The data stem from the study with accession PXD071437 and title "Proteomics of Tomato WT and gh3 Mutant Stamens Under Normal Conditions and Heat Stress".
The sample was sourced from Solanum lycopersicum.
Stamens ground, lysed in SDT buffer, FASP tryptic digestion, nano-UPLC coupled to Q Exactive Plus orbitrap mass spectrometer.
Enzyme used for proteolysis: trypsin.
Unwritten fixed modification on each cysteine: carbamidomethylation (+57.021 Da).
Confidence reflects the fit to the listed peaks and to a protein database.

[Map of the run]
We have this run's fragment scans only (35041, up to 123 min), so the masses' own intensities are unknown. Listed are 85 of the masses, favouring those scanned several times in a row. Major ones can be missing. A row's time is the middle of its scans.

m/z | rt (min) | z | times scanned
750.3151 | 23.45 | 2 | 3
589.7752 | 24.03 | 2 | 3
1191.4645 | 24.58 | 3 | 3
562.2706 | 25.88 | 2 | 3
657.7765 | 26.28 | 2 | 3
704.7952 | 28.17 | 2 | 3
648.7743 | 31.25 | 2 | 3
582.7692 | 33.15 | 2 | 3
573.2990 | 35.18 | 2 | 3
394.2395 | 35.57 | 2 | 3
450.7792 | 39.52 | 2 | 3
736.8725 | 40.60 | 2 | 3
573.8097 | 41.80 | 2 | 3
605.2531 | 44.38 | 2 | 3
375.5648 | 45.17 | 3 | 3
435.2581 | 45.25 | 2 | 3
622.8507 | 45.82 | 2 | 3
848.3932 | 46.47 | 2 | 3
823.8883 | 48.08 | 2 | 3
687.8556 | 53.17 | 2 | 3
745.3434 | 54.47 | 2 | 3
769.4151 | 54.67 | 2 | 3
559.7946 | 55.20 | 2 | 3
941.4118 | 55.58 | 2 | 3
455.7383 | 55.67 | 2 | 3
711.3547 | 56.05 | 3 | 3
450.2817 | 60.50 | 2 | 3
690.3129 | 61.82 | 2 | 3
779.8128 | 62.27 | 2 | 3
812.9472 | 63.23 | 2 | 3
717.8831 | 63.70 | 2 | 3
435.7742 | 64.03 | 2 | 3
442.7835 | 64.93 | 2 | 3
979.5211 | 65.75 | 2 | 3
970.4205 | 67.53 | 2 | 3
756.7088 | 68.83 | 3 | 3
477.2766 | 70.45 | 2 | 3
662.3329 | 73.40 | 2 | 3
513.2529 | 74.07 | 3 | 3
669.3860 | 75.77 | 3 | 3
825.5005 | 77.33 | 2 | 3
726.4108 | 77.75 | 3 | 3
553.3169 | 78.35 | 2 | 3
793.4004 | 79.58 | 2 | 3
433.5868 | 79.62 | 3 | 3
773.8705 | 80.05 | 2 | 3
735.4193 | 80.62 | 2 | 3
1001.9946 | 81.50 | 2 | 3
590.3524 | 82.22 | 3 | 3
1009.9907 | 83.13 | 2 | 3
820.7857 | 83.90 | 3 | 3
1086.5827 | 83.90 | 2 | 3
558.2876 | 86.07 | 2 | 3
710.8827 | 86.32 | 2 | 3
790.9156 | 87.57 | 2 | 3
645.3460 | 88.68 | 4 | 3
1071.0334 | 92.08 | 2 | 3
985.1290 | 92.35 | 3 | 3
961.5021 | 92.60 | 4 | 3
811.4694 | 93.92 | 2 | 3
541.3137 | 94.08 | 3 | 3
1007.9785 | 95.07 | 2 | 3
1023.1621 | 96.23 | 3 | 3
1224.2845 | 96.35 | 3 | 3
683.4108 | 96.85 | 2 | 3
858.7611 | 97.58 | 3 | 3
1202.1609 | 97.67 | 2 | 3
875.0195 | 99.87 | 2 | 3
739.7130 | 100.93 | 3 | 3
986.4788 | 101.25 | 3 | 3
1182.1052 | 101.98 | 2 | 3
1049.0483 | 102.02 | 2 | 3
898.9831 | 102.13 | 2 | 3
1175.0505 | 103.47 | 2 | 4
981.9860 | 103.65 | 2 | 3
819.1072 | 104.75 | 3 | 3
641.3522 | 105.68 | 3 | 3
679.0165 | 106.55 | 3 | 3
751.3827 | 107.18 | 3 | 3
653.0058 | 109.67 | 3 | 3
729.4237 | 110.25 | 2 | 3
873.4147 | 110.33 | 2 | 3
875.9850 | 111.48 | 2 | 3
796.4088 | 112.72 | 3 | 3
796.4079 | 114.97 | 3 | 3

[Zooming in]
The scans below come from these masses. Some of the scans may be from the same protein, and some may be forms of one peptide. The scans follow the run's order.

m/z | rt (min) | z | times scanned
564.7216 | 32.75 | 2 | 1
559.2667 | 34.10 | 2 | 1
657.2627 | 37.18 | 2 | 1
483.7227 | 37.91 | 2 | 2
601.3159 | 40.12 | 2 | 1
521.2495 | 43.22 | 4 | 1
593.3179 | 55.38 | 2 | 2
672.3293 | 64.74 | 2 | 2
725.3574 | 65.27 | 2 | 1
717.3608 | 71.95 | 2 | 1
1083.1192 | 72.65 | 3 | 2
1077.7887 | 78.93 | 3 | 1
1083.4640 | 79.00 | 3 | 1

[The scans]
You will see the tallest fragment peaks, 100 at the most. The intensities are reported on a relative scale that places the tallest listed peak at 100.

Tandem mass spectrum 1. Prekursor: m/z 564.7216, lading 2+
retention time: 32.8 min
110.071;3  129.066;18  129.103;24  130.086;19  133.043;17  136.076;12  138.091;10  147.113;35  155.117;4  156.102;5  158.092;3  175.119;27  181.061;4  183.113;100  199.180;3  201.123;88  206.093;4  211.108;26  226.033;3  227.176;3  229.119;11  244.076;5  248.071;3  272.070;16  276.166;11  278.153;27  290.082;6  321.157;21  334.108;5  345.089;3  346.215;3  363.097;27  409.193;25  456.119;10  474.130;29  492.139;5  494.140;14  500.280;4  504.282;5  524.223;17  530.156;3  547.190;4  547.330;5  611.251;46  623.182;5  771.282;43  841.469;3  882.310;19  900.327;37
What it could be:
1. EVECSDMMK (99%)
Protein: Non-specific lipid-transfer protein (LOC101254216, A0A3Q7HQ49)
Peak identities: 147.11 y1, 278.15 y2, 409.19 y3, 524.22 y4, 611.25 y5, 771.28 y6, 900.33 y7, 229.12 b2, 129.10 y1-18, 130.09 y1-17, 882.31 y7-18, 211.11 b2-18, 201.12 a2, 248.07 int(CS), 272.07 int(EC-18), 290.08 int(EC), 334.11 int(SDM), 345.09 int(CSD-18), 363.10 int(CSD), 492.14 int(ECSD), 494.14 int(CSDM), 133.04 Imm-C(cam)

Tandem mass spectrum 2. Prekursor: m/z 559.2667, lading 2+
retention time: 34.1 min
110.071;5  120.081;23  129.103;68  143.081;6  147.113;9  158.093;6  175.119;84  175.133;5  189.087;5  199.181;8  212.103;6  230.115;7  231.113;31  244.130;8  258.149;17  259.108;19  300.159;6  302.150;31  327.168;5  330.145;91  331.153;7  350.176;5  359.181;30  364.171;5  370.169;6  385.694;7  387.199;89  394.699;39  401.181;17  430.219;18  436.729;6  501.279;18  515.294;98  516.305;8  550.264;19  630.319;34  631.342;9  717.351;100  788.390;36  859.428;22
What it could be:
1. (-17.03)-QFAASDKPDR (99%)
Protein: Non-specific lipid-transfer protein (LOC101254216, A0A3Q7HQ49)
Peak identities: 175.12 y1, 387.20 y3, 515.29 y4, 630.32 y5, 717.35 y6, 359.18 y6^2, 788.39 y7, 394.70 y7^2, 859.43 y8, 430.22 y8^2, 259.11 b2, 330.15 b3, 401.18 b4, 158.09 y1-17, 370.17 y3-17, 350.18 y6-18^2, 385.69 y7-18^2, 231.11 a2, 302.15 a3, 550.26 precursor-18^2, 143.08 int(AA), 212.10 int(AAS-18), 230.12 int(AAS), 244.13 int(DK), 120.08 Imm-F

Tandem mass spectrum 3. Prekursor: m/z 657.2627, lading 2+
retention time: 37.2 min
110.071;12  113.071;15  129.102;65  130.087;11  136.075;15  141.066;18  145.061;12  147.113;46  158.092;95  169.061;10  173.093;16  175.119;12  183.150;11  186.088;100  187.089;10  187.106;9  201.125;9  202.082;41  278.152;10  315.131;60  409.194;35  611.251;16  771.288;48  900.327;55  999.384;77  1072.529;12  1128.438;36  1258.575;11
Compared with scan 1, the neutral mass is about 185.08 Da heavier. Shared peaks include that scan's y1, y2, y3, y5, y6 and y7.
What it could be:
1. NAEVECSDMMK (99%)
Protein: Non-specific lipid-transfer protein (LOC101254216, A0A3Q7HQ49)
Peak identities: 147.11 y1, 278.15 y2, 409.19 y3, 611.25 y5, 771.29 y6, 900.33 y7, 999.38 y8, 1128.44 y9, 186.09 b2, 315.13 b3, 129.10 y1-18, 130.09 y1-17, 169.06 b2-17, 158.09 a2, 187.09 b2+i

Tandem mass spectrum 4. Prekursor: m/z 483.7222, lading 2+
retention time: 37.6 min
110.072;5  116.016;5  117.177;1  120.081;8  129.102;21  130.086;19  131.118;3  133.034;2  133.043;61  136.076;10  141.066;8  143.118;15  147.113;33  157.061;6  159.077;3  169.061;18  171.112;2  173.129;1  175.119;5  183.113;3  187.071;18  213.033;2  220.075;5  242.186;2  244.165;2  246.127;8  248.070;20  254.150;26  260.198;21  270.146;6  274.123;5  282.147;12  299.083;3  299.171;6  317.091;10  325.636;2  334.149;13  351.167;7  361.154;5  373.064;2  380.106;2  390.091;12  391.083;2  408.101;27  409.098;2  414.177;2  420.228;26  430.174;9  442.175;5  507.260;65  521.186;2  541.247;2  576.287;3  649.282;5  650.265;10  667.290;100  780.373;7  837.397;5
What it could be:
1. EGICSCLK (99%)
Protein: Non-specific lipid-transfer protein (LOC101254216, A0A3Q7HQ49)
Peak identities: 147.11 y1, 260.20 y2, 420.23 y3, 507.26 y4, 667.29 y5, 334.15 y5^2, 780.37 y6, 837.40 y7, 187.07 b2, 129.10 y1-18, 130.09 y1-17, 242.19 y2-18, 649.28 y5-18, 650.27 y5-17, 325.64 y5-17^2, 169.06 b2-18, 282.15 b3-18, 442.18 b4-18, 159.08 a2, 143.12 int(GI-28), 171.11 int(GI), 220.08 int(CS-28), 246.13 int(IC-28), 248.07 int(CS), 274.12 int(IC), 361.15 int(ICS), 390.09 int(CSC-18), 408.10 int(CSC), 521.19 int(ICSC), 133.04 Imm-C(cam)

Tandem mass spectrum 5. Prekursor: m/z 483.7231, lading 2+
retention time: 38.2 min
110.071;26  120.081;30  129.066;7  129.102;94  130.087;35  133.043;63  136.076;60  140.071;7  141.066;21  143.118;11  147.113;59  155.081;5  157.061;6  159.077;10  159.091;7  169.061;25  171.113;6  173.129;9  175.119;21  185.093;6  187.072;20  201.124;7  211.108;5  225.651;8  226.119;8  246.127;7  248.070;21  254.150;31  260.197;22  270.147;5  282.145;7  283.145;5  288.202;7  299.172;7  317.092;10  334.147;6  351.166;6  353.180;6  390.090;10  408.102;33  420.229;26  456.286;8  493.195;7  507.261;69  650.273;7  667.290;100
The same precursor as scan 4. The peaks in common include scan 4's b2, y1, y2, y3, y4, y5 and y5^2.
What it could be:
1. EGICSCLK (99%)
Protein: Non-specific lipid-transfer protein (LOC101254216, A0A3Q7HQ49)
Peak identities: 147.11 y1, 260.20 y2, 420.23 y3, 507.26 y4, 667.29 y5, 334.15 y5^2, 187.07 b2, 129.10 y1-18, 130.09 y1-17, 169.06 b2-18, 282.15 b3-18, 159.08 a2, 143.12 int(GI-28), 171.11 int(GI), 248.07 int(CS), 390.09 int(CSC-18), 408.10 int(CSC), 133.04 Imm-C(cam)

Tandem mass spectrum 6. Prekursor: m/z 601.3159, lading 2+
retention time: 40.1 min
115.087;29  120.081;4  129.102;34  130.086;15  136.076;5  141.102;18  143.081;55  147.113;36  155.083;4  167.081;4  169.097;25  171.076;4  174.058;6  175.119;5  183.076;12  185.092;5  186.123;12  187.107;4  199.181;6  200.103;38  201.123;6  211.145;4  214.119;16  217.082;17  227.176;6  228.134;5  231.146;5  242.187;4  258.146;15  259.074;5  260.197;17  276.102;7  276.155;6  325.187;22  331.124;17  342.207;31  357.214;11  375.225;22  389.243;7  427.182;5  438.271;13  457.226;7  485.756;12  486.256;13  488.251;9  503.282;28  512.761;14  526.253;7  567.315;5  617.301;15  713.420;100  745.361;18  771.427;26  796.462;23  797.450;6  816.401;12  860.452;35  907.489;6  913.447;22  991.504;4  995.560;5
What it could be:
1. AAAQM(+15.99)PINLEK (99%)
Protein: Non-specific lipid-transfer protein (LOC101254216, A0A3Q7HQ49)
Peak identities: 147.11 y1, 276.16 y2, 389.24 y3, 503.28 y4, 713.42 y6, 357.21 y6^2, 860.45 y7, 143.08 b2, 214.12 b3, 129.10 y1-18, 130.09 y1-17, 258.15 y2-18, 486.26 y4-17, 796.46 y7-64, 485.76 y8-18^2, 115.09 a2, 186.12 a3, 200.10 int(AQ), 211.15 int(PI), 228.13 int(IN), 276.10 int(QM(+15.99)), 325.19 int(PIN), 438.27 int(PINL), 567.32 int(PINLE)

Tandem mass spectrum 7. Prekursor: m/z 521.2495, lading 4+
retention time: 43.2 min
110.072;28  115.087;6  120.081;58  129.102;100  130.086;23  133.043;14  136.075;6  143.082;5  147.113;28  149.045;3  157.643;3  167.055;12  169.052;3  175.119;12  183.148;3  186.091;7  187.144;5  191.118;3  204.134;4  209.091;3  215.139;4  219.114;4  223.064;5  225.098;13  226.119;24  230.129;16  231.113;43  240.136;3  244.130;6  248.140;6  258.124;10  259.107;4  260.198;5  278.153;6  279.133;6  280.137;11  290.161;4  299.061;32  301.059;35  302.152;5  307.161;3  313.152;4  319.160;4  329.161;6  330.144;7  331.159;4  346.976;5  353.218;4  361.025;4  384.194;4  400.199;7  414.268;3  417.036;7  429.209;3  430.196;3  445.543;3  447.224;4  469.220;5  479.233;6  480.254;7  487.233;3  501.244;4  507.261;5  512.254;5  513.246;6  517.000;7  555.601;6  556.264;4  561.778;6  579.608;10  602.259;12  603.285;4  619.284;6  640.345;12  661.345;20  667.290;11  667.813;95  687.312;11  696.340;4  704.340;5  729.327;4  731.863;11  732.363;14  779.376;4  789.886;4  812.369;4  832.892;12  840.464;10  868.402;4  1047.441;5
Relative to scan 5, this peptide measures about 1115.54 Da heavier. Recurring here: scan 5's y1, y2, y4 and y5.
What it could be:
1. QFAASDKPDREGICSCLK (99%)
Protein: Non-specific lipid-transfer protein (LOC101254216, A0A3Q7HQ49)
Peak identities: 147.11 y1, 260.20 y2, 507.26 y4, 667.29 y5, 561.78 y9^2, 619.28 y10^2, 667.81 y11^2, 445.54 y11^3, 731.86 y12^2, 832.89 y14^2, 555.60 y14^3, 868.40 y15^2, 129.10 y1-18, 130.09 y1-17, 258.12 b2-18, 259.11 b2-17, 329.16 b3-18, 330.14 b3-17, 400.20 b4-18, 487.23 b5-18, 602.26 b6-18, 248.14 a2, 517.00 precursor-17^4, 313.15 int(SDK-18), 331.16 int(SDK), 120.08 Imm-F, 133.04 Imm-C(cam), 732.36 y12^2+i

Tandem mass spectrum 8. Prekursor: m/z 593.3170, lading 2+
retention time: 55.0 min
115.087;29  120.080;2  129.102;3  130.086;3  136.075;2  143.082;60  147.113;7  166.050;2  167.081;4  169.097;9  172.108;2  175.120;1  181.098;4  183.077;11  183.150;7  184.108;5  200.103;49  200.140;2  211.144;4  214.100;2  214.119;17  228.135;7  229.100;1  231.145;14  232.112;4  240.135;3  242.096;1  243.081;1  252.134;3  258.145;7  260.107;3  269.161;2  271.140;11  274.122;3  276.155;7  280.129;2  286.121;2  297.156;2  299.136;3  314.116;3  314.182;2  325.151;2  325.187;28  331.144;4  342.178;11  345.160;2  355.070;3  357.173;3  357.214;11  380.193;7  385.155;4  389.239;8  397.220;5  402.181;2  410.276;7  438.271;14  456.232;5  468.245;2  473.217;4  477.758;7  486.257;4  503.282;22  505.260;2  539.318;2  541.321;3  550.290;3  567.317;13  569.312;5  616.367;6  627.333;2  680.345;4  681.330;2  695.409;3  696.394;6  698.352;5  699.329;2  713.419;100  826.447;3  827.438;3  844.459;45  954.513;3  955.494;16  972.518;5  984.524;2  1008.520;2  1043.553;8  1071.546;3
Against scan 6, this peptide measures about 16.00 Da lighter. Shared peaks include that scan's b2, b3, y1, y2, y3, y4, y6 and y6^2. Shifted by that mass: that scan's y7 to 844.46.
What it could be:
1. AAAQMPINLEK (99%)
Protein: Non-specific lipid-transfer protein (LOC101254216, A0A3Q7HQ49)
Peak identities: 147.11 y1, 276.16 y2, 389.24 y3, 503.28 y4, 616.37 y5, 713.42 y6, 357.21 y6^2, 844.46 y7, 972.52 y8, 1043.55 y9, 143.08 b2, 214.12 b3, 342.18 b4, 473.22 b5, 129.10 y1-18, 130.09 y1-17, 258.15 y2-18, 486.26 y4-17, 695.41 y6-18, 696.39 y6-17, 826.45 y7-18, 827.44 y7-17, 954.51 y8-18, 955.49 y8-17, 477.76 y8-18^2, 325.15 b4-17, 115.09 a2, 314.18 a4, 172.11 int(AQ-28), 183.15 int(PI-28), 200.10 int(AQ), 200.14 int(IN-28), 211.14 int(PI), 228.14 int(IN), 229.10 int(MP), 232.11 int(QM-28), 260.11 int(QM), 271.14 int(AAQ), 325.19 int(PIN), 331.14 int(AQM), 402.18 int(AAQM), 438.27 int(PINL), 567.32 int(PINLE)

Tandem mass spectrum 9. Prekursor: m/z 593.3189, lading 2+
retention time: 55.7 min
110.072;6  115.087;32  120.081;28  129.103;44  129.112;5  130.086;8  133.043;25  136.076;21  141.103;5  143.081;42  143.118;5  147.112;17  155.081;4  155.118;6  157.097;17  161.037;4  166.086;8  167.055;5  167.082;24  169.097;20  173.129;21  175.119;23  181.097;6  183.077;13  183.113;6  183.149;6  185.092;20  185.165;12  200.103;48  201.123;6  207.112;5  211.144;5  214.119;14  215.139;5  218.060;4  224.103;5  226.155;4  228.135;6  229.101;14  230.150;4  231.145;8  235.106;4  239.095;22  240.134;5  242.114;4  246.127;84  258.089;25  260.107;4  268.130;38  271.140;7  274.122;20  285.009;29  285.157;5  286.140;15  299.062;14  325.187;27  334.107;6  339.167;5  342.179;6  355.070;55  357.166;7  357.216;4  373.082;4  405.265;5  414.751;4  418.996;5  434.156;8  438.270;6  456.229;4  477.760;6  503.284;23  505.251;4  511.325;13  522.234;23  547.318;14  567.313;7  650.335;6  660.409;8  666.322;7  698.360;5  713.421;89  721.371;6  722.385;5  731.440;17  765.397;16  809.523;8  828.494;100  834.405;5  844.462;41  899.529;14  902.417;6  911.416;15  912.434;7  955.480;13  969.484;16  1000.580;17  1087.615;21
Same precursor as scan 8. Shared peaks include that scan's b2, b3, b4, y1, y4, y6, y6^2 and y7.
What it could be:
1. AAAQMPINLEK (99%)
Protein: Non-specific lipid-transfer protein (LOC101254216, A0A3Q7HQ49)
Peak identities: 147.11 y1, 503.28 y4, 713.42 y6, 357.22 y6^2, 844.46 y7, 143.08 b2, 214.12 b3, 342.18 b4, 129.10 y1-18, 130.09 y1-17, 955.48 y8-17, 477.76 y8-18^2, 666.32 b7-17, 115.09 a2, 271.14 int(AAQ), 325.19 int(PIN), 438.27 int(PINL), 456.23 int(MPIN), 567.31 int(PINLE)

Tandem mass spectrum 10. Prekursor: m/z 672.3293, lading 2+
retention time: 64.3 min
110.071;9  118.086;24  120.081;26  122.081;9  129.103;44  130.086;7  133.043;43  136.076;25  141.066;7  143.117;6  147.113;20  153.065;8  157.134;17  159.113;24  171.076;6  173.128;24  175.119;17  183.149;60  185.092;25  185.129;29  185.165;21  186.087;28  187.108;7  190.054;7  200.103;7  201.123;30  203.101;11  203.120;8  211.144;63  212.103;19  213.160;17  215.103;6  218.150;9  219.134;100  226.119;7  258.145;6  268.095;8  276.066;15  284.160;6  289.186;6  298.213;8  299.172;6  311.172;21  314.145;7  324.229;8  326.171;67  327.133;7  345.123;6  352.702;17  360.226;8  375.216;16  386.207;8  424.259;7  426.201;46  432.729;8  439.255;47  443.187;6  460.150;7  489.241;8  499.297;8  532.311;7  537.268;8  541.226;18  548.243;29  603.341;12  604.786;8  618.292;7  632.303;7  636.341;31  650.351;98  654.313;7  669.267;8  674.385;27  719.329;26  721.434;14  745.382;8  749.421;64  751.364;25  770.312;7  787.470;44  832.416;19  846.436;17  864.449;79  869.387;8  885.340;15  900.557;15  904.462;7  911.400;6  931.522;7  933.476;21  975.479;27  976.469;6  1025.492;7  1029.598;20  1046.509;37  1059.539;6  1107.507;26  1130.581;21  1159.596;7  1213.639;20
What it could be:
1. IPIDPNVDCTTV (98%)
Protein: Non-specific lipid-transfer protein (LOC101254216, A0A3Q7HQ49)
Peak identities: 118.09 y1, 219.13 y2, 211.14 b2, 324.23 b3, 439.26 b4, 650.35 b6, 749.42 b7, 864.45 b8, 201.12 y2-18, 846.44 b8-18, 1107.51 b10-18, 183.15 a2, 311.17 int(PNV), 326.17 int(PID), 327.13 int(DPN), 426.20 int(DPNV), 537.27 int(PIDPN), 133.04 Imm-C(cam)

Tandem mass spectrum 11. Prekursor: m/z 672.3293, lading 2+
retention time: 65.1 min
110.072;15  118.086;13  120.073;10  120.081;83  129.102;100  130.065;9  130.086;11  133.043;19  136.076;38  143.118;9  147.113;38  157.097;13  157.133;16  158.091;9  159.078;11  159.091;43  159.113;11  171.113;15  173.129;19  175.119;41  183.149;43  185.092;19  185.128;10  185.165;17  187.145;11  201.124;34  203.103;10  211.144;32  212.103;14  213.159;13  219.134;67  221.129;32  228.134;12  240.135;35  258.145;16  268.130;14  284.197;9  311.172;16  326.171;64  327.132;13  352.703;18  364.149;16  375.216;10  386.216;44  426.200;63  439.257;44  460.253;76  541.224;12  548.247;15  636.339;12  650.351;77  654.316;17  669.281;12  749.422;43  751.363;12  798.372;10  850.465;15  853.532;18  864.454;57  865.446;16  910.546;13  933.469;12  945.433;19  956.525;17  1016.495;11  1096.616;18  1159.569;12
Same precursor as scan 10. Recurring here: that scan's b2, b4, b6, b7, b8, y1 and y2.
What it could be:
1. IPIDPNVDCTTV (99%)
Protein: Non-specific lipid-transfer protein (LOC101254216, A0A3Q7HQ49)
Peak identities: 118.09 y1, 219.13 y2, 211.14 b2, 439.26 b4, 650.35 b6, 749.42 b7, 864.45 b8, 201.12 y2-18, 183.15 a2, 311.17 int(PNV), 326.17 int(PID), 327.13 int(DPN), 426.20 int(DPNV), 636.34 int(PIDPNV), 133.04 Imm-C(cam)

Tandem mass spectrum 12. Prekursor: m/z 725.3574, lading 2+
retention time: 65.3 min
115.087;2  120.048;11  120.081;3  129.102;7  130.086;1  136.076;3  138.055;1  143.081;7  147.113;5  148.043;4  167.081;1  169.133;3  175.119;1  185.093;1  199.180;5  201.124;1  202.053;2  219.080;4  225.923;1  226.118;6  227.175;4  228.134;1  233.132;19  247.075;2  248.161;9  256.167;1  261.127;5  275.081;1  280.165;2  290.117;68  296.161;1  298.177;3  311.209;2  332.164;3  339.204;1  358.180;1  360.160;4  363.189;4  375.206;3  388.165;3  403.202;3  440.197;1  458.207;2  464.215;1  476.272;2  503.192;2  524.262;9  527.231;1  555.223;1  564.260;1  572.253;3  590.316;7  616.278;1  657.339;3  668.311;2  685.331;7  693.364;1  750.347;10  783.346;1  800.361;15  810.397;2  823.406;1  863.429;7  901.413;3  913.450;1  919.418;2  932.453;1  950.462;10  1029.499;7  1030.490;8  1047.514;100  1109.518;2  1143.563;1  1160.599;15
What it could be:
1. AAM(+15.99)LPSLCNLDTK (99%)
Protein: Non-specific lipid-transfer protein (LOC101254216, A0A3Q7HQ49)
Peak identities: 147.11 y1, 248.16 y2, 363.19 y3, 476.27 y4, 590.32 y5, 750.35 y6, 863.43 y7, 950.46 y8, 1047.51 y9, 524.26 y9^2, 1160.60 y10, 143.08 b2, 290.12 b3, 403.20 b4, 129.10 y1-18, 130.09 y1-17, 932.45 y8-18, 1029.50 y9-18, 1030.49 y9-17, 1143.56 y10-17, 226.12 b3-64, 339.20 b4-64, 115.09 a2, 375.21 a4, 693.36 precursor-64^2, 167.08 int(PS-18), 185.09 int(PS), 201.12 int(SL), 219.08 int(AM(+15.99)), 228.13 int(NL), 233.13 int(M(+15.99)L-28), 261.13 int(M(+15.99)L), 275.08 int(CN), 280.17 int(LPS-18), 298.18 int(LPS), 332.16 int(AM(+15.99)L), 358.18 int(M(+15.99)LP), 388.17 int(LCN), 458.21 int(PSLC), 503.19 int(CNLD), 572.25 int(PSLCN), 685.33 int(PSLCNL)

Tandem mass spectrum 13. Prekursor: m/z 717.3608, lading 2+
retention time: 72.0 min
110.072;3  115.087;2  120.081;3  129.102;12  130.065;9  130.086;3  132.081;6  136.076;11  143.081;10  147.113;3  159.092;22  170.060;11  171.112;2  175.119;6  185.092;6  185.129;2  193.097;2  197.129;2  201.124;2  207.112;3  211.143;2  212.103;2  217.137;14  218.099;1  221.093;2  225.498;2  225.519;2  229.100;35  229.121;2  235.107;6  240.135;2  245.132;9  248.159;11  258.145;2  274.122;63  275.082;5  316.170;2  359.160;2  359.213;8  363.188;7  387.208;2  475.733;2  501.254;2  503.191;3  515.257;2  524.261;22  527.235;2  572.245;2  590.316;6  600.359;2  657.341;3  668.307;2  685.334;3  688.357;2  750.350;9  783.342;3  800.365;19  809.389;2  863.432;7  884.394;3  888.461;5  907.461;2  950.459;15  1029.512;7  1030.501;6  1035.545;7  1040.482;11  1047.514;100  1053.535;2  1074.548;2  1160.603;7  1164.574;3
Against scan 12, the neutral mass is about 15.99 Da lighter. Recurring here: that scan's y3, y5, y6, y7, y8, y9, y9^2 and y10. Moved by the same mass: scan 12's b3 to 274.12, b4 to 387.21.
What it could be:
1. AAMLPSLCNLDTK (99%)
Protein: Non-specific lipid-transfer protein (LOC101254216, A0A3Q7HQ49)
Peak identities: 147.11 y1, 248.16 y2, 363.19 y3, 590.32 y5, 750.35 y6, 863.43 y7, 950.46 y8, 475.73 y8^2, 1047.51 y9, 524.26 y9^2, 1160.60 y10, 143.08 b2, 274.12 b3, 387.21 b4, 129.10 y1-18, 130.09 y1-17, 1029.51 y9-18, 1030.50 y9-17, 515.26 y9-18^2, 1053.54 b10-18, 115.09 a2, 359.21 a4, 185.09 int(PS), 201.12 int(SL), 211.14 int(LP), 217.14 int(ML-28), 245.13 int(ML), 275.08 int(CN), 316.17 int(AML), 503.19 int(CNLD), 685.33 int(PSLCNL)

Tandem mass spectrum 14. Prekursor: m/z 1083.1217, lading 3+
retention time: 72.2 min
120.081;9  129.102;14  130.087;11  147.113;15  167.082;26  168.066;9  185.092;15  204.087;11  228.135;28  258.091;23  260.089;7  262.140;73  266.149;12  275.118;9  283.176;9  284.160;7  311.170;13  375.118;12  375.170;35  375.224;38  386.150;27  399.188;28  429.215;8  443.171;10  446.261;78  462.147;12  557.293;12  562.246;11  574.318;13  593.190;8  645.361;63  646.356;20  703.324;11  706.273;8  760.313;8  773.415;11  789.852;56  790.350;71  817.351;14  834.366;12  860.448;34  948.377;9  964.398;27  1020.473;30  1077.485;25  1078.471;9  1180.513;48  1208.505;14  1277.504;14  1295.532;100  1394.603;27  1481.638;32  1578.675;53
What it could be:
1. NLM(+15.99)PCQGFLMSGDDSPSVDCCSQAQALDK (99%)
Protein: Non-specific lipid-transfer protein (LOC101254216, A0A3Q7HQ49)
Peak identities: 147.11 y1, 262.14 y2, 375.22 y3, 446.26 y4, 574.32 y5, 645.36 y6, 773.42 y7, 860.45 y8, 1020.47 y9, 1180.51 y10, 1295.53 y11, 1394.60 y12, 1481.64 y13, 1578.68 y14, 789.85 y14^2, 228.14 b2, 375.17 b3, 760.31 b6, 964.40 b8, 1077.49 b9, 129.10 y1-18, 130.09 y1-17, 557.29 y5-17, 311.17 b3-64, 167.08 int(SP-18), 185.09 int(SP), 258.09 int(PC), 260.09 int(SGD), 266.15 int(PSV-18), 284.16 int(PSV), 386.15 int(PCQ), 399.19 int(PSVD), 443.17 int(PCQG), 703.32 int(PCQGFL), 120.08 Imm-F, 790.35 y14^2+i

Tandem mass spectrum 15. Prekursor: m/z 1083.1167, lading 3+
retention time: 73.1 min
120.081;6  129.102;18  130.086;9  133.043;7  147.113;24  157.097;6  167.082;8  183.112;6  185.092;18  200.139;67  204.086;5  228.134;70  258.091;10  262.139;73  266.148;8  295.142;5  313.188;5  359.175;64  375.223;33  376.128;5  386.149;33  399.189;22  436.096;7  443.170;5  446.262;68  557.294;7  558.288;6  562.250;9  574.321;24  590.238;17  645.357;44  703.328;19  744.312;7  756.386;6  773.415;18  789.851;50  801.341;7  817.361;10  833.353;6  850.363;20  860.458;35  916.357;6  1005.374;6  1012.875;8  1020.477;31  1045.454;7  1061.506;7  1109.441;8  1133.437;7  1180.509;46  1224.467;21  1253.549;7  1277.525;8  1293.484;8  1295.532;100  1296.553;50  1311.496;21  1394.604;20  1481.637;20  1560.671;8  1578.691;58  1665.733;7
The same precursor as scan 14. A modification may sit on another residue here, which would move the fragments between the two sites. The peaks in common include that scan's y8, y9, y10, y11, y12, y13, y14 and y14^2.
What it could be:
1. NLMPCQGFLM(+15.99)SGDDSPSVDCCSQAQALDK (99%)
Protein: Non-specific lipid-transfer protein (LOC101254216, A0A3Q7HQ49)
Peak identities: 147.11 y1, 262.14 y2, 375.22 y3, 446.26 y4, 574.32 y5, 645.36 y6, 773.42 y7, 860.46 y8, 1020.48 y9, 1180.51 y10, 1295.53 y11, 1394.60 y12, 1481.64 y13, 1578.69 y14, 789.85 y14^2, 1665.73 y15, 228.13 b2, 359.18 b3, 744.31 b6, 801.34 b7, 129.10 y1-18, 130.09 y1-17, 557.29 y5-17, 756.39 y7-17, 1560.67 y14-18, 200.14 a2, 157.10 int(SP-28), 167.08 int(SP-18), 185.09 int(SP), 258.09 int(PC), 313.19 int(QAL), 376.13 int(CSQ), 386.15 int(PCQ), 399.19 int(PSVD), 436.10 int(DCC), 443.17 int(PCQG), 590.24 int(PCQGF), 703.33 int(PCQGFL), 120.08 Imm-F, 133.04 Imm-C(cam)

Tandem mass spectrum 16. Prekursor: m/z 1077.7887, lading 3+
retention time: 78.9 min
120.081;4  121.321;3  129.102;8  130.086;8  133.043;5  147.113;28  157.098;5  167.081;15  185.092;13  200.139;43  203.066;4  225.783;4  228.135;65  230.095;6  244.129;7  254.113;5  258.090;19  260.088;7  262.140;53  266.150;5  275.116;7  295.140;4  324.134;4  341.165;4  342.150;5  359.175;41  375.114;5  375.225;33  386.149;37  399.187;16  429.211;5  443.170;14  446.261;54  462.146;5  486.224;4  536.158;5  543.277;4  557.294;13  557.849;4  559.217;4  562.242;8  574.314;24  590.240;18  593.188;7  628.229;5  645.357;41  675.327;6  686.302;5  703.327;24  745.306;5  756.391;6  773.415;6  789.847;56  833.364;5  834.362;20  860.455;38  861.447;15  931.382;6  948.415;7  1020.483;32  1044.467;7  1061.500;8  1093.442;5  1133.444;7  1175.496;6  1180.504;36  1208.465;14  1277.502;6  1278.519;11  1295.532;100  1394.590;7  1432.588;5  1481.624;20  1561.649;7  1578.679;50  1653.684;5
Against scan 15, the neutral mass is about 15.98 Da lighter. Recurring here: that scan's y8, y9, y10, y11, y12, y13, y14 and y14^2.
What it could be:
1. NLMPCQGFLMSGDDSPSVDCCSQAQALDK (99%)
Protein: Non-specific lipid-transfer protein (LOC101254216, A0A3Q7HQ49)
Peak identities: 147.11 y1, 262.14 y2, 375.23 y3, 446.26 y4, 574.31 y5, 645.36 y6, 773.42 y7, 860.46 y8, 1020.48 y9, 1180.50 y10, 1295.53 y11, 1394.59 y12, 1481.62 y13, 1578.68 y14, 789.85 y14^2, 833.36 y15^2, 228.14 b2, 359.18 b3, 948.42 b8, 1061.50 b9, 1653.68 b15, 129.10 y1-18, 130.09 y1-17, 244.13 y2-18, 557.29 y5-17, 756.39 y7-17, 1277.50 y11-18, 1278.52 y11-17, 1561.65 y14-17, 341.17 b3-18, 342.15 b3-17, 931.38 b8-17, 1044.47 b9-17, 1175.50 b10-17, 200.14 a2, 157.10 int(SP-28), 167.08 int(SP-18), 185.09 int(SP), 203.07 int(DS), 230.10 int(PC-28), 258.09 int(PC), 260.09 int(SGD), 375.11 int(SGDD), 386.15 int(PCQ), 399.19 int(PSVD), 443.17 int(PCQG), 536.16 int(CCSQ), 559.22 int(PSVDC), 590.24 int(PCQGF), 703.33 int(PCQGFL), 120.08 Imm-F, 133.04 Imm-C(cam)

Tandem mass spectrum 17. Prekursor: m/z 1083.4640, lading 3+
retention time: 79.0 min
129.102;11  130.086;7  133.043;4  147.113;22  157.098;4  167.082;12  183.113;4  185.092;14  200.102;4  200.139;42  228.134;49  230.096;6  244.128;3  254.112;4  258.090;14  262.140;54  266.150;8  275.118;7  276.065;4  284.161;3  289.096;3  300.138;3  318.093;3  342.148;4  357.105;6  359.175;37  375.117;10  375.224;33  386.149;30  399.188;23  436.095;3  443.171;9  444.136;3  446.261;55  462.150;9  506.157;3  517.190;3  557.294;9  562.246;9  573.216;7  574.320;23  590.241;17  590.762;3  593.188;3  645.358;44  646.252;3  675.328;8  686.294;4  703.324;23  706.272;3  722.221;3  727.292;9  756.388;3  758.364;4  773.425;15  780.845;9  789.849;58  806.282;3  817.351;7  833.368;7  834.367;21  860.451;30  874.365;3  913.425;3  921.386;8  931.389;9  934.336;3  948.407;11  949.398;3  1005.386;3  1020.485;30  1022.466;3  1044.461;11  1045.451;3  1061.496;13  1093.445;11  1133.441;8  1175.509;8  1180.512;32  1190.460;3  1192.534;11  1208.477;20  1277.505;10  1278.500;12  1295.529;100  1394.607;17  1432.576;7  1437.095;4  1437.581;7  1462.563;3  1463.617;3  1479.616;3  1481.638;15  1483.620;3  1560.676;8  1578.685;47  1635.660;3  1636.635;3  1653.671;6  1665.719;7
What it could be:
1. NLMPCQGFLM(+15.99)SGDDSPSVDCCSQAQALDK with an M+1 precursor (90%)
Protein: Non-specific lipid-transfer protein (LOC101254216, A0A3Q7HQ49)
Peak identities: 147.11 y1, 262.14 y2, 375.22 y3, 446.26 y4, 574.32 y5, 645.36 y6, 860.45 y8, 1020.49 y9, 1180.51 y10, 590.76 y10^2, 1295.53 y11, 1394.61 y12, 1481.64 y13, 1578.69 y14, 789.85 y14^2, 1665.72 y15, 833.37 y15^2, 228.13 b2, 359.18 b3, 948.41 b8, 1061.50 b9, 129.10 y1-18, 130.09 y1-17, 244.13 y2-18, 557.29 y5-17, 756.39 y7-17, 1278.50 y11-17, 1463.62 y13-18, 1560.68 y14-18, 780.85 y14-18^2, 342.15 b3-17, 727.29 b6-17, 931.39 b8-17, 1044.46 b9-17, 200.14 a2, 157.10 int(SP-28), 167.08 int(SP-18), 185.09 int(SP), 200.10 int(QA), 230.10 int(PC-28), 258.09 int(PC), 266.15 int(PSV-18), 276.07 int(DC), 284.16 int(PSV), 289.10 int(CQ), 318.09 int(DDS), 375.12 int(SGDD), 386.15 int(PCQ), 399.19 int(PSVD), 436.10 int(DCC), 443.17 int(PCQG), 517.19 int(MPCQ), 590.24 int(PCQGF), 703.32 int(PCQGFL), 133.04 Imm-C(cam)

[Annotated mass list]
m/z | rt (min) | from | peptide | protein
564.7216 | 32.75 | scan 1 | EVECSDMMK | Non-specific lipid-transfer protein (A0A3Q7HQ49)
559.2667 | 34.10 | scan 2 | (-17.03)-QFAASDKPDR | Non-specific lipid-transfer protein (A0A3Q7HQ49)
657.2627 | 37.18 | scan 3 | NAEVECSDMMK | Non-specific lipid-transfer protein (A0A3Q7HQ49)
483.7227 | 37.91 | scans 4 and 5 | EGICSCLK | Non-specific lipid-transfer protein (A0A3Q7HQ49)
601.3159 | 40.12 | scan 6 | AAAQM(+15.99)PINLEK | Non-specific lipid-transfer protein (A0A3Q7HQ49)
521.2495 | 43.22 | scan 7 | QFAASDKPDREGICSCLK | Non-specific lipid-transfer protein (A0A3Q7HQ49)
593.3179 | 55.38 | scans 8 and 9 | AAAQMPINLEK | Non-specific lipid-transfer protein (A0A3Q7HQ49)
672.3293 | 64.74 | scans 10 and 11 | IPIDPNVDCTTV | Non-specific lipid-transfer protein (A0A3Q7HQ49)
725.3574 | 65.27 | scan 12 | AAM(+15.99)LPSLCNLDTK | Non-specific lipid-transfer protein (A0A3Q7HQ49)
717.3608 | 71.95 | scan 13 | AAMLPSLCNLDTK | Non-specific lipid-transfer protein (A0A3Q7HQ49)
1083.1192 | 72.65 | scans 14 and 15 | NLMPCQGFLM(+15.99)SGDDSPSVDCCSQAQALDK | Non-specific lipid-transfer protein (A0A3Q7HQ49)
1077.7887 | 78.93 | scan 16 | NLMPCQGFLMSGDDSPSVDCCSQAQALDK | Non-specific lipid-transfer protein (A0A3Q7HQ49)
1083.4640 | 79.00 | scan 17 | NLMPCQGFLM(+15.99)SGDDSPSVDCCSQAQALDK with an M+1 precursor | Non-specific lipid-transfer protein (A0A3Q7HQ49)

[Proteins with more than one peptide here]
- Scans 1, 2, 3, 4, 5, 6, 7, 8, 9, 10, 11, 12, 13, 14, 15, 16 and 17: 9 peptides of Non-specific lipid-transfer protein (LOC101254216, A0A3Q7HQ49). These scans cover residues 25-118 of its 118 residues.